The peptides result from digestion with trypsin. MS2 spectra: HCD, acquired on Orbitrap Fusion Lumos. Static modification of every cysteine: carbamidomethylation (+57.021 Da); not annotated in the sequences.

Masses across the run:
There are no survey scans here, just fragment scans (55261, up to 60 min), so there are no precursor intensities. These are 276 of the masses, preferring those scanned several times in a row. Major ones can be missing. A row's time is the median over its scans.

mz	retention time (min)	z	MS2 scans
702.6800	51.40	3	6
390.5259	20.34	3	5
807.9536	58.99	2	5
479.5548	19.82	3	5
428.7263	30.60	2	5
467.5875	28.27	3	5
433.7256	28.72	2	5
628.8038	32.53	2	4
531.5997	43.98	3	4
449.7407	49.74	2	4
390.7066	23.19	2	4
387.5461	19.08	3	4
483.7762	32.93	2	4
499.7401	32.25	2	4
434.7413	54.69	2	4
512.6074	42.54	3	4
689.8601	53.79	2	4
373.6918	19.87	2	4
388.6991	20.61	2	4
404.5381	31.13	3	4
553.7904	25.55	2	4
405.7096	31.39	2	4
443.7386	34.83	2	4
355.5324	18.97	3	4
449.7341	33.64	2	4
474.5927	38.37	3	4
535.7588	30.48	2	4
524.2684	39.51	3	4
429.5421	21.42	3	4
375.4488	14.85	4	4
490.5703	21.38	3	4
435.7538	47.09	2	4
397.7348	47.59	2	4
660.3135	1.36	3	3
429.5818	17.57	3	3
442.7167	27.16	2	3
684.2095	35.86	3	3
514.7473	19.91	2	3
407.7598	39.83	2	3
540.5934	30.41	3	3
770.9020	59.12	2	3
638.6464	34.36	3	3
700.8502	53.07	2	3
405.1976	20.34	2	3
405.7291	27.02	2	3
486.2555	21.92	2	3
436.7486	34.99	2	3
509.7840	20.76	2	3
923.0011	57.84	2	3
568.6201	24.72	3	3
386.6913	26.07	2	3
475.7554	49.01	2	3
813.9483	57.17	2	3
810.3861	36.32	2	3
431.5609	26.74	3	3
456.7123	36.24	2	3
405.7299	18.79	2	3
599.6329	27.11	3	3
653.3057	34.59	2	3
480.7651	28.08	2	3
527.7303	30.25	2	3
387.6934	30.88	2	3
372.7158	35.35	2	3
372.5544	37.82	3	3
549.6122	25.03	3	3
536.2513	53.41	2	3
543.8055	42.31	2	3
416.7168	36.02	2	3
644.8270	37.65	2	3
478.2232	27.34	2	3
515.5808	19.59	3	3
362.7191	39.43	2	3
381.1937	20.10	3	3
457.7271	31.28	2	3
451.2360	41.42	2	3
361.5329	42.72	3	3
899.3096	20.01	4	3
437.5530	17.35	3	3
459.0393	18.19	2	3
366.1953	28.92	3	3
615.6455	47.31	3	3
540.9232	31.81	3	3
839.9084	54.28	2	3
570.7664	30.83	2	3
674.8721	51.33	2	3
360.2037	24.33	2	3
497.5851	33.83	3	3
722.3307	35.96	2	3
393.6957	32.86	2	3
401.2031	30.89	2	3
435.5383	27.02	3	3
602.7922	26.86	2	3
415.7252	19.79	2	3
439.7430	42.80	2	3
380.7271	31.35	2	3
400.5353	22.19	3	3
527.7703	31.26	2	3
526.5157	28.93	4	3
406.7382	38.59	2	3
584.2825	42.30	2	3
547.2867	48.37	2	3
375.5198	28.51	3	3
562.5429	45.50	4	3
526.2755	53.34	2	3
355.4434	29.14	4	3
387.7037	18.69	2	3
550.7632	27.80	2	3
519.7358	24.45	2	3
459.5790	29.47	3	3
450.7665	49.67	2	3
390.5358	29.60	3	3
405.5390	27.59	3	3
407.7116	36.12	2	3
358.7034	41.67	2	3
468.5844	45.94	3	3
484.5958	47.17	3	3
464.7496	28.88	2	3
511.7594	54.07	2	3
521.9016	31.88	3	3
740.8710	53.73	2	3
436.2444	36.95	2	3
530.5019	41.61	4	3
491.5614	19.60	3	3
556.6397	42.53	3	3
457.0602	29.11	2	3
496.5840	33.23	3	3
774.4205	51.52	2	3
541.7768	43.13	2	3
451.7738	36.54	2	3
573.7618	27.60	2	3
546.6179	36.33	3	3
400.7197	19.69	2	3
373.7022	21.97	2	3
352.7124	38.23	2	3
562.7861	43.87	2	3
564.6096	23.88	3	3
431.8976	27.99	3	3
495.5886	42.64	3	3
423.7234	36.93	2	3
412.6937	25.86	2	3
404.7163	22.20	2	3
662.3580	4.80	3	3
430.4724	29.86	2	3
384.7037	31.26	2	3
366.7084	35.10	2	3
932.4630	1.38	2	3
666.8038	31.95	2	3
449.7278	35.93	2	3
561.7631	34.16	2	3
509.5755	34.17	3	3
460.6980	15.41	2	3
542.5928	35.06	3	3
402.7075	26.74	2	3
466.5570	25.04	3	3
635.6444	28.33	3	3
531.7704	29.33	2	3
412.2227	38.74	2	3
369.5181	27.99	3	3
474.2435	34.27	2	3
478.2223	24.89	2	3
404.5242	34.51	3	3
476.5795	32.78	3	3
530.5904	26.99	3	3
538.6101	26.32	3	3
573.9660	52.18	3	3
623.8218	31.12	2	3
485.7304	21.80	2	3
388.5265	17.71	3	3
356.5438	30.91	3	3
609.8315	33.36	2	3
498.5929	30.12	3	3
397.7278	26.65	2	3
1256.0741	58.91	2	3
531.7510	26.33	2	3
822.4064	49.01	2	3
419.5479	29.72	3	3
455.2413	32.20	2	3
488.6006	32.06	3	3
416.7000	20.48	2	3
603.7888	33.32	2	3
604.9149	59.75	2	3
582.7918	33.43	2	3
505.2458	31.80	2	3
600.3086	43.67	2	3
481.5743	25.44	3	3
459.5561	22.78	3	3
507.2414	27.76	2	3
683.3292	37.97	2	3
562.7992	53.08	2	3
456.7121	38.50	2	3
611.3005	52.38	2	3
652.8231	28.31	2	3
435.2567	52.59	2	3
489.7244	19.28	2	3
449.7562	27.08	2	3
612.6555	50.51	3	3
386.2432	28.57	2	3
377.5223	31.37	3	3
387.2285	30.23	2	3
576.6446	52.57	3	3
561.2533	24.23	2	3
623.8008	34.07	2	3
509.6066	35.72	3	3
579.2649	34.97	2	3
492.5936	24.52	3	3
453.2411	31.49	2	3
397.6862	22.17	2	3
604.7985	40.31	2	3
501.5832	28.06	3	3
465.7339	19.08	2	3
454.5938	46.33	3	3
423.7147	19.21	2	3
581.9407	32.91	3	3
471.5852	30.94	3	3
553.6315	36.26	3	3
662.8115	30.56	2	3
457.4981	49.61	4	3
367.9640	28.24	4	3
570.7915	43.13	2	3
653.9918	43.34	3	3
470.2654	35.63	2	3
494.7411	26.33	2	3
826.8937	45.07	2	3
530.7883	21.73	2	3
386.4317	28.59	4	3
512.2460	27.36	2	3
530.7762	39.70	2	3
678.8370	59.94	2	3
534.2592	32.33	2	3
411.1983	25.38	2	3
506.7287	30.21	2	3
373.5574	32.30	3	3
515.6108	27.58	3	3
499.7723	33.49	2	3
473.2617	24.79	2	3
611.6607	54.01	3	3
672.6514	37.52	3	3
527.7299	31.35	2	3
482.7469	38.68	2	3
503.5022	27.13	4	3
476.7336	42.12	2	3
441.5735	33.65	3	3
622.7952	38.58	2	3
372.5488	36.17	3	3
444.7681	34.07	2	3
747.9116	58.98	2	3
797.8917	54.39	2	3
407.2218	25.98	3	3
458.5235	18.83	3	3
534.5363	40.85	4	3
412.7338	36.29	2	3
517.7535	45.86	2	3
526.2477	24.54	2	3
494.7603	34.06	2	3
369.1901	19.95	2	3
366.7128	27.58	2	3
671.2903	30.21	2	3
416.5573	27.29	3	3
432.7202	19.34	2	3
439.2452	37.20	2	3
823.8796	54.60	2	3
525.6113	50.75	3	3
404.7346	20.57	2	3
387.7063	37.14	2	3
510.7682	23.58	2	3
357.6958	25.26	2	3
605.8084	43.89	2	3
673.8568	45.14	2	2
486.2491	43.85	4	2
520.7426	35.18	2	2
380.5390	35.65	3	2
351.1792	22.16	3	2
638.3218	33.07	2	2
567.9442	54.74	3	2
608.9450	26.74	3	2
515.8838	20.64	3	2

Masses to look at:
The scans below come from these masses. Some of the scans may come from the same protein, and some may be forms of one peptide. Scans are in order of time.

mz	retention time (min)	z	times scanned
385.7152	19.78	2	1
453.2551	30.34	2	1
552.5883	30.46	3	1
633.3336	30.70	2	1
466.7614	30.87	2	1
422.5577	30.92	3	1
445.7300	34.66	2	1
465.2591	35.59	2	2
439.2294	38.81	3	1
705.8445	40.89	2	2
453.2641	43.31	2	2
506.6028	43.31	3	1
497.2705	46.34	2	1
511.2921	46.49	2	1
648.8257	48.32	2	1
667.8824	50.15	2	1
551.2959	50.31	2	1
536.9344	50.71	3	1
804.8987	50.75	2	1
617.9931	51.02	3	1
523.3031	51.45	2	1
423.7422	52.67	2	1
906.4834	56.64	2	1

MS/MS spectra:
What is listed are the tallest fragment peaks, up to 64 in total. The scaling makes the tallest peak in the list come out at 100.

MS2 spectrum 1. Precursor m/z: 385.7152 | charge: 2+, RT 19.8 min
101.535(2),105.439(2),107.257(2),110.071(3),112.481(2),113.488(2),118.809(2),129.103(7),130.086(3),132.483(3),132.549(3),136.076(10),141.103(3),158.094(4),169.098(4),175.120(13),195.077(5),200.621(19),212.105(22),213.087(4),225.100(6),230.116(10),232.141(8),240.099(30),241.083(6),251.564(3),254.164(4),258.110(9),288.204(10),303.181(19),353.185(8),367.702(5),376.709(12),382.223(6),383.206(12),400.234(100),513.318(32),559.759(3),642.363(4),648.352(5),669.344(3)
Hits: {"QEIPAGR": "99%"}
Fragment ions:
101.535(2) unassigned,105.439(2) unassigned,107.257(2) unassigned,110.071(3) unassigned,112.481(2) unassigned,113.488(2) unassigned,118.809(2) unassigned,129.103(7) unassigned,130.086(3) unassigned,132.483(3) unassigned,132.549(3) unassigned,136.076(10) unassigned,141.103(3) int. PA-CO,158.094(4) y1-NH3,169.098(4) int. PA,175.120(13) y1,195.077(5) unassigned,200.621(19) y4^2,212.105(22) unassigned,213.087(4) unassigned,225.100(6) unassigned,230.116(10) a2,232.141(8) y2,240.099(30) b2-H2O,241.083(6) b2-NH3,251.564(3) unassigned,254.164(4) unassigned,258.110(9) b2,288.204(10) unassigned,303.181(19) y3,353.185(8) b3-H2O,367.702(5) unassigned,376.709(12) precursor-H2O^2,382.223(6) y4-H2O,383.206(12) y4-NH3,400.234(100) y4,513.318(32) y5,559.759(3) unassigned,642.363(4) y6,648.352(5) unassigned,669.344(3) unassigned

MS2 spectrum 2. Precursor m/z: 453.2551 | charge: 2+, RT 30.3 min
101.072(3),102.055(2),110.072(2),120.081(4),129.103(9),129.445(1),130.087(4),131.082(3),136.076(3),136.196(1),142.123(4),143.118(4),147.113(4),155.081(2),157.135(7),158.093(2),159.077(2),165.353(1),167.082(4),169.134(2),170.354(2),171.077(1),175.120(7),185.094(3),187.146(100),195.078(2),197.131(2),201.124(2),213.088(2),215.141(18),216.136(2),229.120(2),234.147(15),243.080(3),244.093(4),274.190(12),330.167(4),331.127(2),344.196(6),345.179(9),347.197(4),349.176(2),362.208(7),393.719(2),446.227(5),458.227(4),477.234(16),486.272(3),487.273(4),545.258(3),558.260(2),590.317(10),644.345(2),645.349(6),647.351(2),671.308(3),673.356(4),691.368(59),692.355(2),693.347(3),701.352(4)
Hits: {"TITLDQSK": "99%"}
Fragment ions:
101.072(3) immonium Q,102.055(2) unassigned,110.072(2) unassigned,120.081(4) unassigned,129.103(9) y1-H2O,129.445(1) unassigned,130.087(4) y1-NH3,131.082(3) unassigned,136.076(3) unassigned,136.196(1) unassigned,142.123(4) unassigned,143.118(4) unassigned,147.113(4) y1,155.081(2) unassigned,157.135(7) unassigned,158.093(2) unassigned,159.077(2) unassigned,165.353(1) unassigned,167.082(4) unassigned,169.134(2) unassigned,170.354(2) unassigned,171.077(1) unassigned,175.120(7) unassigned,185.094(3) unassigned,187.146(100) a2,195.078(2) unassigned,197.131(2) b2-H2O,201.124(2) int. LD-CO,213.088(2) unassigned,215.141(18) b2,216.136(2) y2-H2O,229.120(2) int. LD,234.147(15) y2,243.080(3) unassigned,244.093(4) int. DQ,274.190(12) unassigned,330.167(4) int. TLD,331.127(2) int. DQS,344.196(6) y3-H2O,345.179(9) y3-NH3,347.197(4) unassigned,349.176(2) unassigned,362.208(7) y3,393.719(2) unassigned,446.227(5) unassigned,458.227(4) int. TLDQ,477.234(16) y4,486.272(3) unassigned,487.273(4) unassigned,545.258(3) unassigned,558.260(2) unassigned,590.317(10) y5,644.345(2) unassigned,645.349(6) unassigned,647.351(2) unassigned,671.308(3) unassigned,673.356(4) y6-H2O,691.368(59) y6,692.355(2) unassigned,693.347(3) unassigned,701.352(4) unassigned

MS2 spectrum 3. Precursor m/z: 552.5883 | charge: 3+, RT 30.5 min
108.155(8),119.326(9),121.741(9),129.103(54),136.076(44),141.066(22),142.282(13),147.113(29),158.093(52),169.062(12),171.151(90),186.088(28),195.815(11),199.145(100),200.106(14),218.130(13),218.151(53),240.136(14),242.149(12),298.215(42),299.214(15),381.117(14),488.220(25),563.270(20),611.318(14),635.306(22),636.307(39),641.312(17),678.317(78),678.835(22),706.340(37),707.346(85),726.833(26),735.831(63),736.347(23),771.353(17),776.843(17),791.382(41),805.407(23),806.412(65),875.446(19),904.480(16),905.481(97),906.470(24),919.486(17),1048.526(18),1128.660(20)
Hits: {"NADGSYEKLDSEEAK": "99%"}
Fragment ions:
108.155(8) unassigned,119.326(9) unassigned,121.741(9) unassigned,129.103(54) y1-H2O,136.076(44) immonium Y,141.066(22) unassigned,142.282(13) unassigned,147.113(29) y1,158.093(52) a2,169.062(12) b2-NH3,171.151(90) unassigned,186.088(28) b2,195.815(11) unassigned,199.145(100) unassigned,200.106(14) unassigned,218.130(13) unassigned,218.151(53) y2,240.136(14) unassigned,242.149(12) unassigned,298.215(42) unassigned,299.214(15) unassigned,381.117(14) unassigned,488.220(25) unassigned,563.270(20) y5,611.318(14) unassigned,635.306(22) unassigned,636.307(39) unassigned,641.312(17) unassigned,678.317(78) y12^2,678.835(22) unassigned,706.340(37) unassigned,707.346(85) unassigned,726.833(26) y13-H2O^2,735.831(63) y13^2,736.347(23) unassigned,771.353(17) y14^2,776.843(17) unassigned,791.382(41) y7,805.407(23) unassigned,806.412(65) unassigned,875.446(19) unassigned,904.480(16) unassigned,905.481(97) unassigned,906.470(24) unassigned,919.486(17) y8,1048.526(18) y9,1128.660(20) unassigned
Further peaks fit a co-eluting peptide: VVVVAGETGSGK (2+, m/z 551.81): b2 199.145; b3 298.215; y7 635.306; y8 706.340; y9 805.407; y10 904.480

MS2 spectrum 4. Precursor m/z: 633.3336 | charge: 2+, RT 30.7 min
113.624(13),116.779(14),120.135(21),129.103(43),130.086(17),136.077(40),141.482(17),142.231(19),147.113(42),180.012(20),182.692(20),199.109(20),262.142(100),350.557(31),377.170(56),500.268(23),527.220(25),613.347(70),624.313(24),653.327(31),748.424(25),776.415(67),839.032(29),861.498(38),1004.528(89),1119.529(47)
Hits: {"RTGGGAIYIDDK": "90%"}
Fragment ions:
113.624(13) unassigned,116.779(14) unassigned,120.135(21) unassigned,129.103(43) y1-H2O,130.086(17) y1-NH3,136.077(40) immonium Y,141.482(17) unassigned,142.231(19) unassigned,147.113(42) y1,180.012(20) unassigned,182.692(20) unassigned,199.109(20) unassigned,262.142(100) y2,350.557(31) unassigned,377.170(56) y3,500.268(23) b6,527.220(25) unassigned,613.347(70) b7,624.313(24) unassigned,653.327(31) y5,748.424(25) unassigned,776.415(67) b8,839.032(29) unassigned,861.498(38) unassigned,1004.528(89) b10,1119.529(47) b11

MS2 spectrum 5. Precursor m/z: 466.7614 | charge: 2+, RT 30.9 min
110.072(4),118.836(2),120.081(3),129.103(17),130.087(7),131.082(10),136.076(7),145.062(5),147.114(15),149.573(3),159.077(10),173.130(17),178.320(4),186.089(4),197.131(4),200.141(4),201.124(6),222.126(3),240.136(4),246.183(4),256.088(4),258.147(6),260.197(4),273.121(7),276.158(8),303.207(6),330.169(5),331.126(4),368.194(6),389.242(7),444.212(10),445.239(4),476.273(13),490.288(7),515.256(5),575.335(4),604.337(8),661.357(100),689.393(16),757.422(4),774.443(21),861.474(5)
Hits: {"ASIGQSLEK": "99%"}
Fragment ions:
110.072(4) unassigned,118.836(2) unassigned,120.081(3) unassigned,129.103(17) y1-H2O,130.087(7) y1-NH3,131.082(10) a2,136.076(7) unassigned,145.062(5) unassigned,147.114(15) y1,149.573(3) unassigned,159.077(10) b2,173.130(17) int. SI-CO,178.320(4) unassigned,186.089(4) int. GQ,197.131(4) unassigned,200.141(4) unassigned,201.124(6) int. SI,222.126(3) unassigned,240.136(4) unassigned,246.183(4) unassigned,256.088(4) unassigned,258.147(6) y2-H2O,260.197(4) unassigned,273.121(7) int. GQS,276.158(8) y2,303.207(6) unassigned,330.169(5) int. SLE,331.126(4) unassigned,368.194(6) unassigned,389.242(7) y3,444.212(10) unassigned,445.239(4) unassigned,476.273(13) y4,490.288(7) unassigned,515.256(5) unassigned,575.335(4) unassigned,604.337(8) y5,661.357(100) y6,689.393(16) unassigned,757.422(4) y7-NH3,774.443(21) y7,861.474(5) y8

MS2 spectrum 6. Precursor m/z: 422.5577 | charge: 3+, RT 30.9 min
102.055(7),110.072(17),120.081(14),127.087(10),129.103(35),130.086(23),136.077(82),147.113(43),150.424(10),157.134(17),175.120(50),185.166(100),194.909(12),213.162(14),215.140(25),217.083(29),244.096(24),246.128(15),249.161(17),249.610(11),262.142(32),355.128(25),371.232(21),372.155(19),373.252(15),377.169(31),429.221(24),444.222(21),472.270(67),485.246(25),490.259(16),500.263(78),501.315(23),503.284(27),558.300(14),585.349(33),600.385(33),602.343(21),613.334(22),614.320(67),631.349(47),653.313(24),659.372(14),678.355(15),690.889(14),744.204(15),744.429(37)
Same neutral mass as scan 4, in a different charge state and at about the same time. The peaks in common include scan 4's b6, b7, y1, y2, y3 and y5.
Hits: {"RTGGGAIYIDDK": "99%"}
Fragment ions:
102.055(7) unassigned,110.072(17) unassigned,120.081(14) unassigned,127.087(10) unassigned,129.103(35) y1-H2O,130.086(23) y1-NH3,136.077(82) immonium Y,147.113(43) y1,150.424(10) unassigned,157.134(17) unassigned,175.120(50) unassigned,185.166(100) unassigned,194.909(12) unassigned,213.162(14) unassigned,215.140(25) unassigned,217.083(29) unassigned,244.096(24) unassigned,246.128(15) unassigned,249.161(17) unassigned,249.610(11) unassigned,262.142(32) y2,355.128(25) unassigned,371.232(21) unassigned,372.155(19) unassigned,373.252(15) unassigned,377.169(31) y3,429.221(24) b5,444.222(21) unassigned,472.270(67) unassigned,485.246(25) unassigned,490.259(16) y4,500.263(78) b6,501.315(23) unassigned,503.284(27) unassigned,558.300(14) unassigned,585.349(33) a7,600.385(33) unassigned,602.343(21) unassigned,613.334(22) b7,614.320(67) unassigned,631.349(47) unassigned,653.313(24) y5,659.372(14) unassigned,678.355(15) unassigned,690.889(14) unassigned,744.204(15) unassigned,744.429(37) unassigned

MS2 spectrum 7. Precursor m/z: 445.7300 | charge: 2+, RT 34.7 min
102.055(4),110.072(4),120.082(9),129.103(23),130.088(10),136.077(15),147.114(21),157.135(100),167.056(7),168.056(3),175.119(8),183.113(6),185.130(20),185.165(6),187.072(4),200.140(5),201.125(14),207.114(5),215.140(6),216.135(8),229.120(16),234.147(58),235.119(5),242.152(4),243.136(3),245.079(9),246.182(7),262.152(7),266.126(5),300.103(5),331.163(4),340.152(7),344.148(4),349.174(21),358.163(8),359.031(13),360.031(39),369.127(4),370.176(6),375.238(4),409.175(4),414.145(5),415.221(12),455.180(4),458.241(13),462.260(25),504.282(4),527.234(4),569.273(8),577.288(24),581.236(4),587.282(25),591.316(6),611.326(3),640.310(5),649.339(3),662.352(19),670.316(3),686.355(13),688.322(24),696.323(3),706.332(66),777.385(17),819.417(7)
Hits: {"ALEDLDSK": "99%"}
Fragment ions:
102.055(4) immonium E,110.072(4) unassigned,120.082(9) unassigned,129.103(23) y1-H2O,130.088(10) y1-NH3,136.077(15) unassigned,147.114(21) y1,157.135(100) a2,167.056(7) unassigned,168.056(3) unassigned,175.119(8) unassigned,183.113(6) unassigned,185.130(20) b2,185.165(6) unassigned,187.072(4) unassigned,200.140(5) unassigned,201.125(14) int. DL-CO,207.114(5) unassigned,215.140(6) int. LE-CO,216.135(8) y2-H2O,229.120(16) int. DL,234.147(58) y2,235.119(5) unassigned,242.152(4) unassigned,243.136(3) int. LE,245.079(9) int. ED,246.182(7) unassigned,262.152(7) unassigned,266.126(5) unassigned,300.103(5) unassigned,331.163(4) y3-H2O,340.152(7) int. LED-H2O,344.148(4) int. DLD,349.174(21) y3,358.163(8) int. LED,359.031(13) unassigned,360.031(39) unassigned,369.127(4) unassigned,370.176(6) unassigned,375.238(4) unassigned,409.175(4) unassigned,414.145(5) unassigned,415.221(12) unassigned,455.180(4) unassigned,458.241(13) unassigned,462.260(25) y4,504.282(4) unassigned,527.234(4) unassigned,569.273(8) unassigned,577.288(24) y5,581.236(4) unassigned,587.282(25) unassigned,591.316(6) unassigned,611.326(3) unassigned,640.310(5) unassigned,649.339(3) unassigned,662.352(19) unassigned,670.316(3) unassigned,686.355(13) unassigned,688.322(24) y6-H2O,696.323(3) unassigned,706.332(66) y6,777.385(17) unassigned,819.417(7) y7

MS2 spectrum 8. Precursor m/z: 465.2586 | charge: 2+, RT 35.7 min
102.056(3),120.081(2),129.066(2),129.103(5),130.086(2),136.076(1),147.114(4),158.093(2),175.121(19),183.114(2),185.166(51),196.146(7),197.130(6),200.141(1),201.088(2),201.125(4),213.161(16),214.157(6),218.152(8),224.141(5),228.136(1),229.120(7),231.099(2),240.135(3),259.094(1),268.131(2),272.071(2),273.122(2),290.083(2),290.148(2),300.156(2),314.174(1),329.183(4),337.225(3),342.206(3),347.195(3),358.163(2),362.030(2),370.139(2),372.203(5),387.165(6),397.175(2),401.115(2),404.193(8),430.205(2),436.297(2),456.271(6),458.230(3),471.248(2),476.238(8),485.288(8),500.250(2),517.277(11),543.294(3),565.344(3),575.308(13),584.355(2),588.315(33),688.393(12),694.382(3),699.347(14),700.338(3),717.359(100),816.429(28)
Hits: {"IVEALNDR": "99%"}
Fragment ions:
102.056(3) immonium E,120.081(2) unassigned,129.066(2) unassigned,129.103(5) unassigned,130.086(2) unassigned,136.076(1) unassigned,147.114(4) unassigned,158.093(2) y1-NH3,175.121(19) y1,183.114(2) unassigned,185.166(51) a2,196.146(7) unassigned,197.130(6) unassigned,200.141(1) int. LN-CO,201.088(2) int. EA,201.125(4) int. VE-CO,213.161(16) b2,214.157(6) unassigned,218.152(8) unassigned,224.141(5) unassigned,228.136(1) int. LN,229.120(7) int. VE,231.099(2) unassigned,240.135(3) unassigned,259.094(1) unassigned,268.131(2) unassigned,272.071(2) unassigned,273.122(2) y2-NH3,290.083(2) unassigned,290.148(2) y2,300.156(2) int. VEA,314.174(1) int. EAL,329.183(4) unassigned,337.225(3) unassigned,342.206(3) b3,347.195(3) unassigned,358.163(2) unassigned,362.030(2) unassigned,370.139(2) unassigned,372.203(5) unassigned,387.165(6) y3-NH3,397.175(2) unassigned,401.115(2) unassigned,404.193(8) y3,430.205(2) unassigned,436.297(2) unassigned,456.271(6) unassigned,458.230(3) unassigned,471.248(2) unassigned,476.238(8) unassigned,485.288(8) unassigned,500.250(2) y4-NH3,517.277(11) y4,543.294(3) unassigned,565.344(3) unassigned,575.308(13) unassigned,584.355(2) unassigned,588.315(33) y5,688.393(12) unassigned,694.382(3) unassigned,699.347(14) y6-H2O,700.338(3) y6-NH3,717.359(100) y6,816.429(28) y7

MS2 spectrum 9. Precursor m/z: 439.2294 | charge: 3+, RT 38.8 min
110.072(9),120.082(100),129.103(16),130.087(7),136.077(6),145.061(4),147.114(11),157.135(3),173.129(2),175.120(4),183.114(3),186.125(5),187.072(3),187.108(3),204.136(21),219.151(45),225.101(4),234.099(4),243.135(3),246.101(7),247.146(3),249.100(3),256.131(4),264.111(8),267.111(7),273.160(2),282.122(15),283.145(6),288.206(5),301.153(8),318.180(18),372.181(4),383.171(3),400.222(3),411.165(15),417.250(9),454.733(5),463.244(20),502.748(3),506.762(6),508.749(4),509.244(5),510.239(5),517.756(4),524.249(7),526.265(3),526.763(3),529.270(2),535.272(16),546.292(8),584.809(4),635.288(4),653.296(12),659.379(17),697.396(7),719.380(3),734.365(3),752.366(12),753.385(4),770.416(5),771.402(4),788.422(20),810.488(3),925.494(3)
Hits: {"FVGSHELEVNGK": "99%"}
Fragment ions:
110.072(9) immonium H,120.082(100) immonium F,129.103(16) y1-H2O,130.087(7) y1-NH3,136.077(6) unassigned,145.061(4) int. GS,147.114(11) y1,157.135(3) unassigned,173.129(2) unassigned,175.120(4) unassigned,183.114(3) unassigned,186.125(5) y2-H2O,187.072(3) unassigned,187.108(3) y2-NH3,204.136(21) y2,219.151(45) a2,225.101(4) int. SH,234.099(4) unassigned,243.135(3) int. EL,246.101(7) unassigned,247.146(3) b2,249.100(3) int. HE-H2O,256.131(4) unassigned,264.111(8) int. GSH-H2O,267.111(7) int. HE,273.160(2) unassigned,282.122(15) int. GSH,283.145(6) unassigned,288.206(5) unassigned,301.153(8) y3-NH3,318.180(18) y3,372.181(4) int. ELE,383.171(3) unassigned,400.222(3) y4-NH3,411.165(15) int. GSHE,417.250(9) y4,454.733(5) y8-NH3^2,463.244(20) y8^2,502.748(3) unassigned,506.762(6) y9^2,508.749(4) unassigned,509.244(5) int. HELE,510.239(5) unassigned,517.756(4) unassigned,524.249(7) unassigned,526.265(3) y10-H2O^2,526.763(3) y10-NH3^2,529.270(2) y5-NH3,535.272(16) y10^2,546.292(8) y5,584.809(4) y11^2,635.288(4) unassigned,653.296(12) unassigned,659.379(17) y6,697.396(7) unassigned,719.380(3) unassigned,734.365(3) unassigned,752.366(12) unassigned,753.385(4) unassigned,770.416(5) y7-H2O,771.402(4) y7-NH3,788.422(20) y7,810.488(3) unassigned,925.494(3) unassigned

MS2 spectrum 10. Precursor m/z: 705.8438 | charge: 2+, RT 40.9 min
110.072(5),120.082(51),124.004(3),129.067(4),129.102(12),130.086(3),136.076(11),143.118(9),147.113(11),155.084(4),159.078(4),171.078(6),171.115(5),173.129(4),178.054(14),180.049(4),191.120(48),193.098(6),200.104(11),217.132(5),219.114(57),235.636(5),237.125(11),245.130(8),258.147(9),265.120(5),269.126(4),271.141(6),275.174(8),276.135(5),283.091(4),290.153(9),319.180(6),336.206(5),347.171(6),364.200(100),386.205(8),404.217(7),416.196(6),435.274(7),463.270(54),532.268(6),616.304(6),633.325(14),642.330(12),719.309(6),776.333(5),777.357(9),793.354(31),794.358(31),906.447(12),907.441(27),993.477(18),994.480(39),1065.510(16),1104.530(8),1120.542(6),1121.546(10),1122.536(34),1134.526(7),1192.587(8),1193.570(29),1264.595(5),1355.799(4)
Hits: {"FAAGASICTQEQK": "99%"}
Fragment ions:
110.072(5) unassigned,120.082(51) immonium F,124.004(3) unassigned,129.067(4) unassigned,129.102(12) y1-H2O,130.086(3) y1-NH3,136.076(11) unassigned,143.118(9) unassigned,147.113(11) y1,155.084(4) unassigned,159.078(4) unassigned,171.078(6) unassigned,171.115(5) unassigned,173.129(4) unassigned,178.054(14) unassigned,180.049(4) unassigned,191.120(48) a2,193.098(6) unassigned,200.104(11) int. AAG,217.132(5) unassigned,219.114(57) b2,235.636(5) unassigned,237.125(11) unassigned,245.130(8) unassigned,258.147(9) y2-NH3,265.120(5) unassigned,269.126(4) unassigned,271.141(6) int. AAGA,275.174(8) y2,276.135(5) unassigned,283.091(4) unassigned,290.153(9) b3,319.180(6) a4,336.206(5) unassigned,347.171(6) b4,364.200(100) unassigned,386.205(8) y3-H2O,404.217(7) y3,416.196(6) unassigned,435.274(7) unassigned,463.270(54) unassigned,532.268(6) y4,616.304(6) y5-NH3,633.325(14) y5,642.330(12) unassigned,719.309(6) unassigned,776.333(5) y6-NH3,777.357(9) unassigned,793.354(31) y6,794.358(31) y6+i,906.447(12) y7,907.441(27) unassigned,993.477(18) y8,994.480(39) unassigned,1065.510(16) unassigned,1104.530(8) unassigned,1120.542(6) unassigned,1121.546(10) y10,1122.536(34) unassigned,1134.526(7) unassigned,1192.587(8) y11,1193.570(29) unassigned,1264.595(5) b12,1355.799(4) unassigned

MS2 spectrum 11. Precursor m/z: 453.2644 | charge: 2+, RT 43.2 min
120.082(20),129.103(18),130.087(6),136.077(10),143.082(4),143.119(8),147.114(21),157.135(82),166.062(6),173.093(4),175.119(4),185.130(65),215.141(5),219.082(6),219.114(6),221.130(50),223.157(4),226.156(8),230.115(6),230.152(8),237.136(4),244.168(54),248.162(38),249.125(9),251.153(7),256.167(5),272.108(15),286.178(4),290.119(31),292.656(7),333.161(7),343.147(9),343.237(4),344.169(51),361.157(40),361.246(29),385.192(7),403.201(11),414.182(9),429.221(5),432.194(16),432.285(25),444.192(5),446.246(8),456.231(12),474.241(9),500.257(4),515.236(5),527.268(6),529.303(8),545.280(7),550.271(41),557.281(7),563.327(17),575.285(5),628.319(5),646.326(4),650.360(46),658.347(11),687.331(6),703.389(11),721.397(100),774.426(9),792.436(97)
Hits: {"IAASMALTK": "99%"}
Fragment ions:
120.082(20) unassigned,129.103(18) y1-H2O,130.087(6) y1-NH3,136.077(10) unassigned,143.082(4) int. AA,143.119(8) unassigned,147.114(21) y1,157.135(82) a2,166.062(6) unassigned,173.093(4) unassigned,175.119(4) unassigned,185.130(65) b2,215.141(5) int. LT,219.082(6) int. SM,219.114(6) unassigned,221.130(50) unassigned,223.157(4) unassigned,226.156(8) unassigned,230.115(6) int. AAS,230.152(8) y2-H2O,237.136(4) unassigned,244.168(54) unassigned,248.162(38) y2,249.125(9) unassigned,251.153(7) unassigned,256.167(5) b3,272.108(15) int. ASM-H2O,286.178(4) int. ALT,290.119(31) int. ASM,292.656(7) unassigned,333.161(7) unassigned,343.147(9) unassigned,343.237(4) y3-H2O,344.169(51) unassigned,361.157(40) int. AASM,361.246(29) y3,385.192(7) unassigned,403.201(11) int. SMAL,414.182(9) unassigned,429.221(5) unassigned,432.194(16) unassigned,432.285(25) y4,444.192(5) unassigned,446.246(8) a5,456.231(12) b5-H2O,474.241(9) b5,500.257(4) unassigned,515.236(5) unassigned,527.268(6) b6-H2O,529.303(8) unassigned,545.280(7) b6,550.271(41) unassigned,557.281(7) unassigned,563.327(17) y5,575.285(5) unassigned,628.319(5) unassigned,646.326(4) unassigned,650.360(46) y6,658.347(11) unassigned,687.331(6) unassigned,703.389(11) y7-H2O,721.397(100) y7,774.426(9) y8-H2O,792.436(97) y8

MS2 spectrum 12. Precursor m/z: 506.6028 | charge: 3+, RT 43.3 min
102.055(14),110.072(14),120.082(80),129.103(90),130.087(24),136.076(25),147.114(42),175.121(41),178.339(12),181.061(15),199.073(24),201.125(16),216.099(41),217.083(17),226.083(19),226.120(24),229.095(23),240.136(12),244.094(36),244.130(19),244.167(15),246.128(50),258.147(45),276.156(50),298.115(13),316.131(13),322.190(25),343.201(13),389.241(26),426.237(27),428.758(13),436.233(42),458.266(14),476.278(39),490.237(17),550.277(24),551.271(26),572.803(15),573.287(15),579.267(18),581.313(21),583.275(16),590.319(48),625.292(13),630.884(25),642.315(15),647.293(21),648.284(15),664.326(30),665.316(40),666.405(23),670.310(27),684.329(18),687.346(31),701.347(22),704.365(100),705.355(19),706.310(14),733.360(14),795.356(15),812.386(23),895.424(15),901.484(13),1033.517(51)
Hits: {"NEIKDTLNNSIEK": "99%"}
Fragment ions:
102.055(14) immonium E,110.072(14) unassigned,120.082(80) unassigned,129.103(90) y1-H2O,130.087(24) y1-NH3,136.076(25) unassigned,147.114(42) y1,175.121(41) unassigned,178.339(12) unassigned,181.061(15) unassigned,199.073(24) unassigned,201.125(16) unassigned,216.099(41) a2,217.083(17) unassigned,226.083(19) b2-H2O,226.120(24) unassigned,229.095(23) unassigned,240.136(12) unassigned,244.094(36) b2,244.130(19) unassigned,244.167(15) unassigned,246.128(50) unassigned,258.147(45) y2-H2O,276.156(50) y2,298.115(13) unassigned,316.131(13) unassigned,322.190(25) unassigned,343.201(13) unassigned,389.241(26) y3,426.237(27) unassigned,428.758(13) unassigned,436.233(42) unassigned,458.266(14) y4-H2O,476.278(39) y4,490.237(17) unassigned,550.277(24) unassigned,551.271(26) unassigned,572.803(15) y10-NH3^2,573.287(15) y5-NH3,579.267(18) unassigned,581.313(21) y10^2,583.275(16) b5-NH3,590.319(48) y5,625.292(13) unassigned,630.884(25) unassigned,642.315(15) unassigned,647.293(21) unassigned,648.284(15) unassigned,664.326(30) unassigned,665.316(40) unassigned,666.405(23) unassigned,670.310(27) unassigned,684.329(18) b6-NH3,687.346(31) y6-NH3,701.347(22) b6,704.365(100) y6,705.355(19) unassigned,706.310(14) unassigned,733.360(14) unassigned,795.356(15) unassigned,812.386(23) unassigned,895.424(15) unassigned,901.484(13) y8-NH3,1033.517(51) y9

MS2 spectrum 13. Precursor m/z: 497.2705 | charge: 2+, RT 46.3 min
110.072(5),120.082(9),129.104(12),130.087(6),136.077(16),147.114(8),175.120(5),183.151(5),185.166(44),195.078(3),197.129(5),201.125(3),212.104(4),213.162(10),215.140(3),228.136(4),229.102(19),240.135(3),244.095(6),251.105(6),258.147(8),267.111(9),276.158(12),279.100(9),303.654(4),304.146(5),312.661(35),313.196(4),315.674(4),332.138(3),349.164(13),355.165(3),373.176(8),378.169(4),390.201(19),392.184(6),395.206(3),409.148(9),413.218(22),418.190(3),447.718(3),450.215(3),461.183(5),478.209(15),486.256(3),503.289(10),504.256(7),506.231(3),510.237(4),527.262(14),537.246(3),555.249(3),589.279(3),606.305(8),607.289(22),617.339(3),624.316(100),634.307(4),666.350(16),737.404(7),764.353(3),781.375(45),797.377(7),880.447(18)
Hits: {"IVDYLNEK": "99%"}
Fragment ions:
110.072(5) unassigned,120.082(9) unassigned,129.104(12) y1-H2O,130.087(6) y1-NH3,136.077(16) immonium Y,147.114(8) y1,175.120(5) unassigned,183.151(5) unassigned,185.166(44) a2,195.078(3) unassigned,197.129(5) unassigned,201.125(3) unassigned,212.104(4) unassigned,213.162(10) b2,215.140(3) unassigned,228.136(4) unassigned,229.102(19) unassigned,240.135(3) unassigned,244.095(6) unassigned,251.105(6) unassigned,258.147(8) y2-H2O,267.111(9) unassigned,276.158(12) y2,279.100(9) unassigned,303.654(4) unassigned,304.146(5) unassigned,312.661(35) unassigned,313.196(4) unassigned,315.674(4) unassigned,332.138(3) unassigned,349.164(13) unassigned,355.165(3) unassigned,373.176(8) y3-NH3,378.169(4) int. VDY,390.201(19) y3,392.184(6) int. DYL,395.206(3) unassigned,409.148(9) unassigned,413.218(22) unassigned,418.190(3) unassigned,447.718(3) unassigned,450.215(3) unassigned,461.183(5) unassigned,478.209(15) unassigned,486.256(3) y4-NH3,503.289(10) y4,504.256(7) unassigned,506.231(3) int. DYLN,510.237(4) unassigned,527.262(14) unassigned,537.246(3) unassigned,555.249(3) unassigned,589.279(3) unassigned,606.305(8) unassigned,607.289(22) unassigned,617.339(3) unassigned,624.316(100) unassigned,634.307(4) unassigned,666.350(16) y5,737.404(7) unassigned,764.353(3) y6-NH3,781.375(45) y6,797.377(7) unassigned,880.447(18) y7

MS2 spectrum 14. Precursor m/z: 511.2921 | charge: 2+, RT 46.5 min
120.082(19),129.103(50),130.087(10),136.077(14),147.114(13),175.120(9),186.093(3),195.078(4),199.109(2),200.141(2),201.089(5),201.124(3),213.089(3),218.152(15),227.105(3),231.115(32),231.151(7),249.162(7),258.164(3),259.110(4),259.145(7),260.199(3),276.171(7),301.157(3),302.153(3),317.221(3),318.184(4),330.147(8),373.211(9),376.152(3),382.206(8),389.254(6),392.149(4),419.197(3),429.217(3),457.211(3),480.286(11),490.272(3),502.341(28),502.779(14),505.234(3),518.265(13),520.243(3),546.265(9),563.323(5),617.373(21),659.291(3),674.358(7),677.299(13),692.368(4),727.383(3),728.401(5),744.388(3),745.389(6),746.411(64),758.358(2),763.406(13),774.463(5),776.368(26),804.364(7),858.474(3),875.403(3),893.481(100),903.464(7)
Hits: {"KFEDLITR": "99%"}
Fragment ions:
120.082(19) immonium F,129.103(50) unassigned,130.087(10) unassigned,136.077(14) unassigned,147.114(13) unassigned,175.120(9) y1,186.093(3) unassigned,195.078(4) unassigned,199.109(2) unassigned,200.141(2) unassigned,201.089(5) unassigned,201.124(3) unassigned,213.089(3) unassigned,218.152(15) unassigned,227.105(3) unassigned,231.115(32) unassigned,231.151(7) unassigned,249.162(7) unassigned,258.164(3) b2-H2O,259.110(4) unassigned,259.145(7) b2-NH3,260.199(3) unassigned,276.171(7) b2,301.157(3) unassigned,302.153(3) unassigned,317.221(3) unassigned,318.184(4) unassigned,330.147(8) unassigned,373.211(9) unassigned,376.152(3) unassigned,382.206(8) unassigned,389.254(6) y3,392.149(4) int. FED,419.197(3) unassigned,429.217(3) unassigned,457.211(3) unassigned,480.286(11) unassigned,490.272(3) unassigned,502.341(28) y4,502.779(14) precursor-NH3^2,505.234(3) int. FEDL,518.265(13) unassigned,520.243(3) b4,546.265(9) unassigned,563.323(5) unassigned,617.373(21) y5,659.291(3) unassigned,674.358(7) unassigned,677.299(13) unassigned,692.368(4) unassigned,727.383(3) unassigned,728.401(5) b6-H2O,744.388(3) unassigned,745.389(6) unassigned,746.411(64) b6,758.358(2) unassigned,763.406(13) unassigned,774.463(5) unassigned,776.368(26) unassigned,804.364(7) unassigned,858.474(3) unassigned,875.403(3) unassigned,893.481(100) y7,903.464(7) unassigned

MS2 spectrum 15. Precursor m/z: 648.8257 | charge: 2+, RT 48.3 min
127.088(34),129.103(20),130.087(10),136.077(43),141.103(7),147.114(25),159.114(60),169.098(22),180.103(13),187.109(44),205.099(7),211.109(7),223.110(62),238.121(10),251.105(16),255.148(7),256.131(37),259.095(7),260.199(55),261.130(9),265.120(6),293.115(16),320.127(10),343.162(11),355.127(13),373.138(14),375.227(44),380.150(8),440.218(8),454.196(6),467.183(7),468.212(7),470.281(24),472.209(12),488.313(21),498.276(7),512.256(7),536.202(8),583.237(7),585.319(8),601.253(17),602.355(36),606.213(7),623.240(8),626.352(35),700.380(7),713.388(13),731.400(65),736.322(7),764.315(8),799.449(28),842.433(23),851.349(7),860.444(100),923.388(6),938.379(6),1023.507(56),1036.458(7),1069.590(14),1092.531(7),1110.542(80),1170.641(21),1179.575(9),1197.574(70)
Hits: {"VSSYEENIDLK": "99%"}
Fragment ions:
127.088(34) unassigned,129.103(20) y1-H2O,130.087(10) y1-NH3,136.077(43) immonium Y,141.103(7) unassigned,147.114(25) y1,159.114(60) a2,169.098(22) b2-H2O,180.103(13) unassigned,187.109(44) b2,205.099(7) unassigned,211.109(7) unassigned,223.110(62) int. SY-CO,238.121(10) unassigned,251.105(16) int. SY,255.148(7) unassigned,256.131(37) b3-H2O,259.095(7) int. EE,260.199(55) y2,261.130(9) unassigned,265.120(6) int. YE-CO,293.115(16) int. YE,320.127(10) unassigned,343.162(11) int. NID,355.127(13) int. EEN-H2O,373.138(14) int. EEN,375.227(44) y3,380.150(8) int. SYE,440.218(8) unassigned,454.196(6) unassigned,467.183(7) int. SSYE,468.212(7) unassigned,470.281(24) unassigned,472.209(12) int. ENID,488.313(21) y4,498.276(7) unassigned,512.256(7) y8^2,536.202(8) int. YEEN,583.237(7) unassigned,585.319(8) unassigned,601.253(17) unassigned,602.355(36) y5,606.213(7) unassigned,623.240(8) unassigned,626.352(35) unassigned,700.380(7) unassigned,713.388(13) y6-H2O,731.400(65) y6,736.322(7) unassigned,764.315(8) unassigned,799.449(28) unassigned,842.433(23) y7-H2O,851.349(7) unassigned,860.444(100) y7,923.388(6) unassigned,938.379(6) unassigned,1023.507(56) y8,1036.458(7) unassigned,1069.590(14) unassigned,1092.531(7) y9-H2O,1110.542(80) y9,1170.641(21) unassigned,1179.575(9) unassigned,1197.574(70) y10

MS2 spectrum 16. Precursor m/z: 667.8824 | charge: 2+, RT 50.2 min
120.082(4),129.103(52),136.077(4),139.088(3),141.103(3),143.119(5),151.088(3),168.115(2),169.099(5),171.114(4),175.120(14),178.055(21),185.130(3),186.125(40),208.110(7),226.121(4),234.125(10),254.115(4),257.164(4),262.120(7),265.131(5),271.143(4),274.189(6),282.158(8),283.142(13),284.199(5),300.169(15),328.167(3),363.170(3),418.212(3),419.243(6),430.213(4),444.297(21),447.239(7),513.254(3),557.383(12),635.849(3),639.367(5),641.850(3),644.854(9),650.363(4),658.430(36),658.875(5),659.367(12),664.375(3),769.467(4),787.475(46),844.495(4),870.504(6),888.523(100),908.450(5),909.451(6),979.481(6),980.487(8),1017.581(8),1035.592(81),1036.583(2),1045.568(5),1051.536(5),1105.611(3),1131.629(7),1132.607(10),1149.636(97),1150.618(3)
Hits: {"GKNFTETIGIVR": "99%"}
Fragment ions:
120.082(4) immonium F,129.103(52) unassigned,136.077(4) unassigned,139.088(3) unassigned,141.103(3) unassigned,143.119(5) int. IG-CO,151.088(3) unassigned,168.115(2) b2-H2O,169.099(5) b2-NH3,171.114(4) int. IG,175.120(14) y1,178.055(21) unassigned,185.130(3) unassigned,186.125(40) b2,208.110(7) unassigned,226.121(4) unassigned,234.125(10) int. NF-CO,254.115(4) unassigned,257.164(4) y2-NH3,262.120(7) int. NF,265.131(5) unassigned,271.143(4) unassigned,274.189(6) y2,282.158(8) b3-H2O,283.142(13) b3-NH3,284.199(5) int. IGI,300.169(15) b3,328.167(3) unassigned,363.170(3) int. NFT,418.212(3) unassigned,419.243(6) a4,430.213(4) b4-NH3,444.297(21) y4,447.239(7) b4,513.254(3) unassigned,557.383(12) y5,635.849(3) unassigned,639.367(5) y11^2,641.850(3) unassigned,644.854(9) unassigned,650.363(4) unassigned,658.430(36) y6,658.875(5) precursor-H2O^2,659.367(12) precursor-NH3^2,664.375(3) unassigned,769.467(4) y7-H2O,787.475(46) y7,844.495(4) unassigned,870.504(6) y8-H2O,888.523(100) y8,908.450(5) unassigned,909.451(6) unassigned,979.481(6) unassigned,980.487(8) unassigned,1017.581(8) y9-H2O,1035.592(81) y9,1036.583(2) unassigned,1045.568(5) unassigned,1051.536(5) unassigned,1105.611(3) unassigned,1131.629(7) y10-H2O,1132.607(10) y10-NH3,1149.636(97) y10,1150.618(3) unassigned

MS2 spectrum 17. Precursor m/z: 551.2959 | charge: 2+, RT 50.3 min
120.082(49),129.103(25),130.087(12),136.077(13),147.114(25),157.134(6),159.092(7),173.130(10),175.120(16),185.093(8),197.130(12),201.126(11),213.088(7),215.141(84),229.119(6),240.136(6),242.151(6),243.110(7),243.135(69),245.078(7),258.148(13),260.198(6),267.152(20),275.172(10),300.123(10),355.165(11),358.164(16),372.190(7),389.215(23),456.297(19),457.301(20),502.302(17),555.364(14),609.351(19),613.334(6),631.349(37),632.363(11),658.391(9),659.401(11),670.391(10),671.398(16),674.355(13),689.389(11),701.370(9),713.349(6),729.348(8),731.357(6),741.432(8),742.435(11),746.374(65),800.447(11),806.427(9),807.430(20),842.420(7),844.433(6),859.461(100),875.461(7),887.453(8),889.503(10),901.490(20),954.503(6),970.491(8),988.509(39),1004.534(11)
Hits: {"LEIDELNQK": "99%"}
Fragment ions:
120.082(49) unassigned,129.103(25) y1-H2O,130.087(12) y1-NH3,136.077(13) unassigned,147.114(25) y1,157.134(6) unassigned,159.092(7) unassigned,173.130(10) unassigned,175.120(16) unassigned,185.093(8) unassigned,197.130(12) unassigned,201.126(11) int. ID-CO,213.088(7) unassigned,215.141(84) a2,229.119(6) int. ID,240.136(6) unassigned,242.151(6) unassigned,243.110(7) int. NQ,243.135(69) b2,245.078(7) int. DE,258.148(13) y2-NH3,260.198(6) unassigned,267.152(20) unassigned,275.172(10) y2,300.123(10) unassigned,355.165(11) unassigned,358.164(16) int. EID,372.190(7) y3-NH3,389.215(23) y3,456.297(19) unassigned,457.301(20) unassigned,502.302(17) y4,555.364(14) unassigned,609.351(19) unassigned,613.334(6) y5-H2O,631.349(37) y5,632.363(11) unassigned,658.391(9) unassigned,659.401(11) unassigned,670.391(10) unassigned,671.398(16) unassigned,674.355(13) unassigned,689.389(11) unassigned,701.370(9) unassigned,713.349(6) unassigned,729.348(8) y6-NH3,731.357(6) unassigned,741.432(8) unassigned,742.435(11) unassigned,746.374(65) y6,800.447(11) unassigned,806.427(9) unassigned,807.430(20) unassigned,842.420(7) y7-NH3,844.433(6) unassigned,859.461(100) y7,875.461(7) unassigned,887.453(8) unassigned,889.503(10) unassigned,901.490(20) unassigned,954.503(6) unassigned,970.491(8) y8-H2O,988.509(39) y8,1004.534(11) unassigned

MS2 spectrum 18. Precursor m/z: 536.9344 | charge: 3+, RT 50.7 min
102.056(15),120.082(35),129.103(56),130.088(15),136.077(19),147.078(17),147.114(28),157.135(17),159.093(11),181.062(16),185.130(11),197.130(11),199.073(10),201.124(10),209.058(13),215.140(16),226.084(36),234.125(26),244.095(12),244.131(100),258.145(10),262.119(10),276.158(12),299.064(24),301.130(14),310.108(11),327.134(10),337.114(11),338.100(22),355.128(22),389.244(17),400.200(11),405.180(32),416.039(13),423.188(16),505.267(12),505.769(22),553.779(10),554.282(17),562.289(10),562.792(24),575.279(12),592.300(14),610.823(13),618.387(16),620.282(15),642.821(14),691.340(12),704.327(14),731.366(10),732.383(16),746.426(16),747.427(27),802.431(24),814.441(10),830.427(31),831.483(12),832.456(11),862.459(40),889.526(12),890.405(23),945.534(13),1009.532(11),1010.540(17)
Hits: {"ENELNFDETKLEK": "99%"}
Fragment ions:
102.056(15) a1,120.082(35) immonium F,129.103(56) y1-H2O,130.088(15) y1-NH3,136.077(19) unassigned,147.078(17) unassigned,147.114(28) y1,157.135(17) unassigned,159.093(11) unassigned,181.062(16) unassigned,185.130(11) unassigned,197.130(11) unassigned,199.073(10) unassigned,201.124(10) unassigned,209.058(13) unassigned,215.140(16) unassigned,226.084(36) b2-H2O,234.125(26) unassigned,244.095(12) b2,244.131(100) unassigned,258.145(10) y2-H2O,262.119(10) unassigned,276.158(12) y2,299.064(24) unassigned,301.130(14) unassigned,310.108(11) unassigned,327.134(10) unassigned,337.114(11) unassigned,338.100(22) unassigned,355.128(22) b3-H2O,389.244(17) y3,400.200(11) unassigned,405.180(32) unassigned,416.039(13) unassigned,423.188(16) unassigned,505.267(12) y8^2,505.769(22) unassigned,553.779(10) y9-NH3^2,554.282(17) unassigned,562.289(10) y9^2,562.792(24) unassigned,575.279(12) unassigned,592.300(14) unassigned,610.823(13) unassigned,618.387(16) y5,620.282(15) unassigned,642.821(14) unassigned,691.340(12) unassigned,704.327(14) unassigned,731.366(10) y12-H2O^2,732.383(16) unassigned,746.426(16) unassigned,747.427(27) y6,802.431(24) unassigned,814.441(10) unassigned,830.427(31) unassigned,831.483(12) unassigned,832.456(11) unassigned,862.459(40) y7,889.526(12) unassigned,890.405(23) unassigned,945.534(13) unassigned,1009.532(11) y8,1010.540(17) unassigned

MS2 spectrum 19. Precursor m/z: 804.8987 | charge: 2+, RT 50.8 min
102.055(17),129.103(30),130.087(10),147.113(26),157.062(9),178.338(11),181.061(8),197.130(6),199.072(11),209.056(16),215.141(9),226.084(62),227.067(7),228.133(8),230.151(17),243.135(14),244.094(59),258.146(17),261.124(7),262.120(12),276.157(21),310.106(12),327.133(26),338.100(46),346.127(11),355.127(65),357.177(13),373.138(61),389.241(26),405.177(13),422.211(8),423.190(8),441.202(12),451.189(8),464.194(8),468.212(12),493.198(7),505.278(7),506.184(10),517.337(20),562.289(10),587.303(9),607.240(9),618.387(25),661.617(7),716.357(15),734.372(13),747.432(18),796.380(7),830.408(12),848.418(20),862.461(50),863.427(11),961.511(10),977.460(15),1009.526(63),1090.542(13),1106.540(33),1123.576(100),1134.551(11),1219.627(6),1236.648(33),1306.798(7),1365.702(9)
The same neutral mass as scan 18, at another charge and at about the same time. Shared peaks include that scan's y1, y2, y3, y5, y6, y7, y8 and y9^2.
Hits: {"ENELNFDETKLEK": "99%"}
Fragment ions:
102.055(17) a1,129.103(30) y1-H2O,130.087(10) y1-NH3,147.113(26) y1,157.062(9) unassigned,178.338(11) unassigned,181.061(8) unassigned,197.130(6) unassigned,199.072(11) unassigned,209.056(16) unassigned,215.141(9) int. EL-CO,226.084(62) b2-H2O,227.067(7) b2-NH3,228.133(8) unassigned,230.151(17) int. TK,243.135(14) int. EL,244.094(59) b2,258.146(17) y2-H2O,261.124(7) unassigned,262.120(12) int. NF,276.157(21) y2,310.106(12) unassigned,327.133(26) unassigned,338.100(46) unassigned,346.127(11) int. DET,355.127(65) b3-H2O,357.177(13) int. NEL,373.138(61) b3,389.241(26) y3,405.177(13) unassigned,422.211(8) unassigned,423.190(8) unassigned,441.202(12) unassigned,451.189(8) unassigned,464.194(8) unassigned,468.212(12) b4-H2O,493.198(7) int. FDET,505.278(7) unassigned,506.184(10) unassigned,517.337(20) y4,562.289(10) y9^2,587.303(9) unassigned,607.240(9) unassigned,618.387(25) y5,661.617(7) unassigned,716.357(15) unassigned,734.372(13) unassigned,747.432(18) y6,796.380(7) precursor-NH3^2,830.408(12) unassigned,848.418(20) unassigned,862.461(50) y7,863.427(11) unassigned,961.511(10) unassigned,977.460(15) unassigned,1009.526(63) y8,1090.542(13) unassigned,1106.540(33) y9-NH3,1123.576(100) y9,1134.551(11) unassigned,1219.627(6) y10-NH3,1236.648(33) y10,1306.798(7) unassigned,1365.702(9) y11

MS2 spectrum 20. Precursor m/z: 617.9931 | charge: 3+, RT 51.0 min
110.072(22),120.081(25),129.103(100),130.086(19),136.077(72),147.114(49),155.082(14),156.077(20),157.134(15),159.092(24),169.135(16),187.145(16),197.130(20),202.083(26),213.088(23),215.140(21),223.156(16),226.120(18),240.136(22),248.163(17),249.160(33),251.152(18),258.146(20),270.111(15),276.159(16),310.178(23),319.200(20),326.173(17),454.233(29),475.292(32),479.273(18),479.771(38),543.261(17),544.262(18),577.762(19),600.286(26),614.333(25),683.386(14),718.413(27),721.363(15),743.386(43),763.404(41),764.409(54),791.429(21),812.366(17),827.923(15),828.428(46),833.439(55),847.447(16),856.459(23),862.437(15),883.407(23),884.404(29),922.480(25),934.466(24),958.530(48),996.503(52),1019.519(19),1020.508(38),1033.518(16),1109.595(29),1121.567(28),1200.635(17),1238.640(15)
Hits: {"KELGWELYDDKGVATK": "99%"}
Fragment ions:
110.072(22) unassigned,120.081(25) unassigned,129.103(100) y1-H2O,130.086(19) y1-NH3,136.077(72) immonium Y,147.114(49) y1,155.082(14) unassigned,156.077(20) unassigned,157.134(15) unassigned,159.092(24) immonium W,169.135(16) unassigned,187.145(16) unassigned,197.130(20) unassigned,202.083(26) unassigned,213.088(23) unassigned,215.140(21) unassigned,223.156(16) unassigned,226.120(18) unassigned,240.136(22) b2-H2O,248.163(17) y2,249.160(33) unassigned,251.152(18) unassigned,258.146(20) b2,270.111(15) unassigned,276.159(16) unassigned,310.178(23) unassigned,319.200(20) y3,326.173(17) unassigned,454.233(29) unassigned,475.292(32) y5,479.273(18) unassigned,479.771(38) unassigned,543.261(17) unassigned,544.262(18) unassigned,577.762(19) unassigned,600.286(26) unassigned,614.333(25) b5,683.386(14) unassigned,718.413(27) y7,721.363(15) unassigned,743.386(43) b6,763.404(41) unassigned,764.409(54) unassigned,791.429(21) unassigned,812.366(17) unassigned,827.923(15) unassigned,828.428(46) unassigned,833.439(55) y8,847.447(16) unassigned,856.459(23) b7,862.437(15) y15^2,883.407(23) unassigned,884.404(29) unassigned,922.480(25) unassigned,934.466(24) unassigned,958.530(48) unassigned,996.503(52) y9,1019.519(19) b8,1020.508(38) unassigned,1033.518(16) unassigned,1109.595(29) y10,1121.567(28) unassigned,1200.635(17) unassigned,1238.640(15) y11

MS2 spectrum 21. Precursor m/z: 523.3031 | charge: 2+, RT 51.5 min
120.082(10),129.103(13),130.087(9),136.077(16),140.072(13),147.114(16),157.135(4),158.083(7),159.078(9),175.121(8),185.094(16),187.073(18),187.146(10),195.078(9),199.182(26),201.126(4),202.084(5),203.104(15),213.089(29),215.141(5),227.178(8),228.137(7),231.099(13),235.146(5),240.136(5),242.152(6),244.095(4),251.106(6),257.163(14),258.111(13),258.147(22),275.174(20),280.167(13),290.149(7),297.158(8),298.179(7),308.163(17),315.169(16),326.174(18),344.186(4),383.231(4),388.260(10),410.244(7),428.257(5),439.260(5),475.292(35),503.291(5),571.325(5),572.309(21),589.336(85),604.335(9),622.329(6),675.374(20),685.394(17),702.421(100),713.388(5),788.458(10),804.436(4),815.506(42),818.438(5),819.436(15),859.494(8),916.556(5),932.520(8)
Hits: {"ETLLNSLQK": "99%"}
Fragment ions:
120.082(10) unassigned,129.103(13) y1-H2O,130.087(9) y1-NH3,136.077(16) unassigned,140.072(13) unassigned,147.114(16) y1,157.135(4) unassigned,158.083(7) unassigned,159.078(9) unassigned,175.121(8) unassigned,185.094(16) unassigned,187.073(18) unassigned,187.146(10) int. TL-CO,195.078(9) unassigned,199.182(26) int. LL-CO,201.126(4) int. SL,202.084(5) int. NS,203.104(15) a2,213.089(29) b2-H2O,215.141(5) int. TL,227.178(8) int. LL,228.137(7) int. LN,231.099(13) b2,235.146(5) unassigned,240.136(5) unassigned,242.152(6) int. LQ,244.095(4) unassigned,251.106(6) unassigned,257.163(14) y2-H2O,258.111(13) unassigned,258.147(22) y2-NH3,275.174(20) y2,280.167(13) unassigned,290.149(7) unassigned,297.158(8) int. LNS-H2O,298.179(7) unassigned,308.163(17) unassigned,315.169(16) int. LNS,326.174(18) b3-H2O,344.186(4) b3,383.231(4) unassigned,388.260(10) y3,410.244(7) unassigned,428.257(5) int. LLNS,439.260(5) b4-H2O,475.292(35) y4,503.291(5) unassigned,571.325(5) y5-H2O,572.309(21) y5-NH3,589.336(85) y5,604.335(9) unassigned,622.329(6) unassigned,675.374(20) unassigned,685.394(17) y6-NH3,702.421(100) y6,713.388(5) unassigned,788.458(10) unassigned,804.436(4) unassigned,815.506(42) y7,818.438(5) unassigned,819.436(15) unassigned,859.494(8) unassigned,916.556(5) y8,932.520(8) unassigned

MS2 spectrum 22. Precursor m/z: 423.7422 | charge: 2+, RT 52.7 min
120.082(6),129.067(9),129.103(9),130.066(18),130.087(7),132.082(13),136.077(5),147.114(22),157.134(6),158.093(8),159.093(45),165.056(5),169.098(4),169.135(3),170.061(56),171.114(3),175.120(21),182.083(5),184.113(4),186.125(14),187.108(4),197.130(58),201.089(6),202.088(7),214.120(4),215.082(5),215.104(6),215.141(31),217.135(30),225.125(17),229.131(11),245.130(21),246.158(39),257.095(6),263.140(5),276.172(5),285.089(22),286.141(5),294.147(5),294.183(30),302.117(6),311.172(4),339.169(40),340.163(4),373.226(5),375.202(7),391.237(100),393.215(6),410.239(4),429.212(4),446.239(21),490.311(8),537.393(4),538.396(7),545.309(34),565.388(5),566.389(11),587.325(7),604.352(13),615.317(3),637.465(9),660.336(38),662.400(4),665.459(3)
Hits: {"EINVPFK": "99%"}
Fragment ions:
120.082(6) immonium F,129.067(9) unassigned,129.103(9) y1-H2O,130.066(18) unassigned,130.087(7) y1-NH3,132.082(13) unassigned,136.077(5) unassigned,147.114(22) y1,157.134(6) unassigned,158.093(8) unassigned,159.093(45) unassigned,165.056(5) unassigned,169.098(4) unassigned,169.135(3) unassigned,170.061(56) unassigned,171.114(3) unassigned,175.120(21) unassigned,182.083(5) unassigned,184.113(4) unassigned,186.125(14) unassigned,187.108(4) unassigned,197.130(58) unassigned,201.089(6) unassigned,202.088(7) unassigned,214.120(4) unassigned,215.082(5) unassigned,215.104(6) unassigned,215.141(31) a2,217.135(30) unassigned,225.125(17) b2-H2O,229.131(11) unassigned,245.130(21) unassigned,246.158(39) unassigned,257.095(6) unassigned,263.140(5) unassigned,276.172(5) y2-H2O,285.089(22) unassigned,286.141(5) unassigned,294.147(5) unassigned,294.183(30) y2,302.117(6) unassigned,311.172(4) int. NVP,339.169(40) b3-H2O,340.163(4) unassigned,373.226(5) y3-H2O,375.202(7) unassigned,391.237(100) y3,393.215(6) unassigned,410.239(4) unassigned,429.212(4) unassigned,446.239(21) unassigned,490.311(8) y4,537.393(4) unassigned,538.396(7) unassigned,545.309(34) unassigned,565.388(5) unassigned,566.389(11) unassigned,587.325(7) y5-NH3,604.352(13) y5,615.317(3) unassigned,637.465(9) unassigned,660.336(38) unassigned,662.400(4) unassigned,665.459(3) unassigned

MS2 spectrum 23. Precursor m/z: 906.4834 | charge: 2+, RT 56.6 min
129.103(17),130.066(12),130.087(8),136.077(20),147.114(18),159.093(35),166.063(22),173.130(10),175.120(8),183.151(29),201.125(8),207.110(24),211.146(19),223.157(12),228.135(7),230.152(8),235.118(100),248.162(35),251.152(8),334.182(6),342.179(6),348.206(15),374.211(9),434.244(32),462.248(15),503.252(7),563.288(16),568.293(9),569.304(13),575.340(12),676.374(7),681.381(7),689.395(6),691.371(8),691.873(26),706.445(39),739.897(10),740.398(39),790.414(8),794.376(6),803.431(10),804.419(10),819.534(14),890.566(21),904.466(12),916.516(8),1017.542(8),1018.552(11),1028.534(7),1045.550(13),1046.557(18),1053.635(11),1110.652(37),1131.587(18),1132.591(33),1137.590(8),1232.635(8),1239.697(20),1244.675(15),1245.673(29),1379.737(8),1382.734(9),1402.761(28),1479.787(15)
Hits: {"YAVPHININNLEWTK": "99%"}
Fragment ions:
129.103(17) y1-H2O,130.066(12) unassigned,130.087(8) y1-NH3,136.077(20) immonium Y,147.114(18) y1,159.093(35) immonium W,166.063(22) unassigned,173.130(10) unassigned,175.120(8) unassigned,183.151(29) unassigned,201.125(8) unassigned,207.110(24) unassigned,211.146(19) unassigned,223.157(12) unassigned,228.135(7) unassigned,230.152(8) y2-H2O,235.118(100) unassigned,248.162(35) y2,251.152(8) unassigned,334.182(6) b3,342.179(6) int. NIN,348.206(15) int. PHI,374.211(9) unassigned,434.244(32) y3,462.248(15) int. PHIN,503.252(7) unassigned,563.288(16) y4,568.293(9) b5,569.304(13) unassigned,575.340(12) unassigned,676.374(7) y5,681.381(7) b6,689.395(6) unassigned,691.371(8) y11^2,691.873(26) unassigned,706.445(39) unassigned,739.897(10) y12^2,740.398(39) unassigned,790.414(8) y6,794.376(6) unassigned,803.431(10) unassigned,804.419(10) unassigned,819.534(14) unassigned,890.566(21) unassigned,904.466(12) y7,916.516(8) unassigned,1017.542(8) y8,1018.552(11) unassigned,1028.534(7) unassigned,1045.550(13) unassigned,1046.557(18) unassigned,1053.635(11) unassigned,1110.652(37) unassigned,1131.587(18) y9,1132.591(33) unassigned,1137.590(8) unassigned,1232.635(8) unassigned,1239.697(20) unassigned,1244.675(15) y10,1245.673(29) unassigned,1379.737(8) unassigned,1382.734(9) unassigned,1402.761(28) unassigned,1479.787(15) unassigned

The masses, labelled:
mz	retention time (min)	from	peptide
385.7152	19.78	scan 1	QEIPAGR
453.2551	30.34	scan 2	TITLDQSK
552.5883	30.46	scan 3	NADGSYEKLDSEEAK
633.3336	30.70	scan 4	RTGGGAIYIDDK
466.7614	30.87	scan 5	ASIGQSLEK
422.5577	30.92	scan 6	RTGGGAIYIDDK
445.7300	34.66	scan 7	ALEDLDSK
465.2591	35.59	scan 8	IVEALNDR
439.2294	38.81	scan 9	FVGSHELEVNGK
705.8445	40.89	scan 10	FAAGASICTQEQK
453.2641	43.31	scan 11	IAASMALTK
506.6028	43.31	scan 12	NEIKDTLNNSIEK
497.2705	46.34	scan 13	IVDYLNEK
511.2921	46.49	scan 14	KFEDLITR
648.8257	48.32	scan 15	VSSYEENIDLK
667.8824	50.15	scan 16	GKNFTETIGIVR
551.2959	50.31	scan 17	LEIDELNQK
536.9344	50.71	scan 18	ENELNFDETKLEK
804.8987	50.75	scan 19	ENELNFDETKLEK
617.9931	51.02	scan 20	KELGWELYDDKGVATK
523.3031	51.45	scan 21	ETLLNSLQK
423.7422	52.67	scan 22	EINVPFK
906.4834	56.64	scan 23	YAVPHININNLEWTK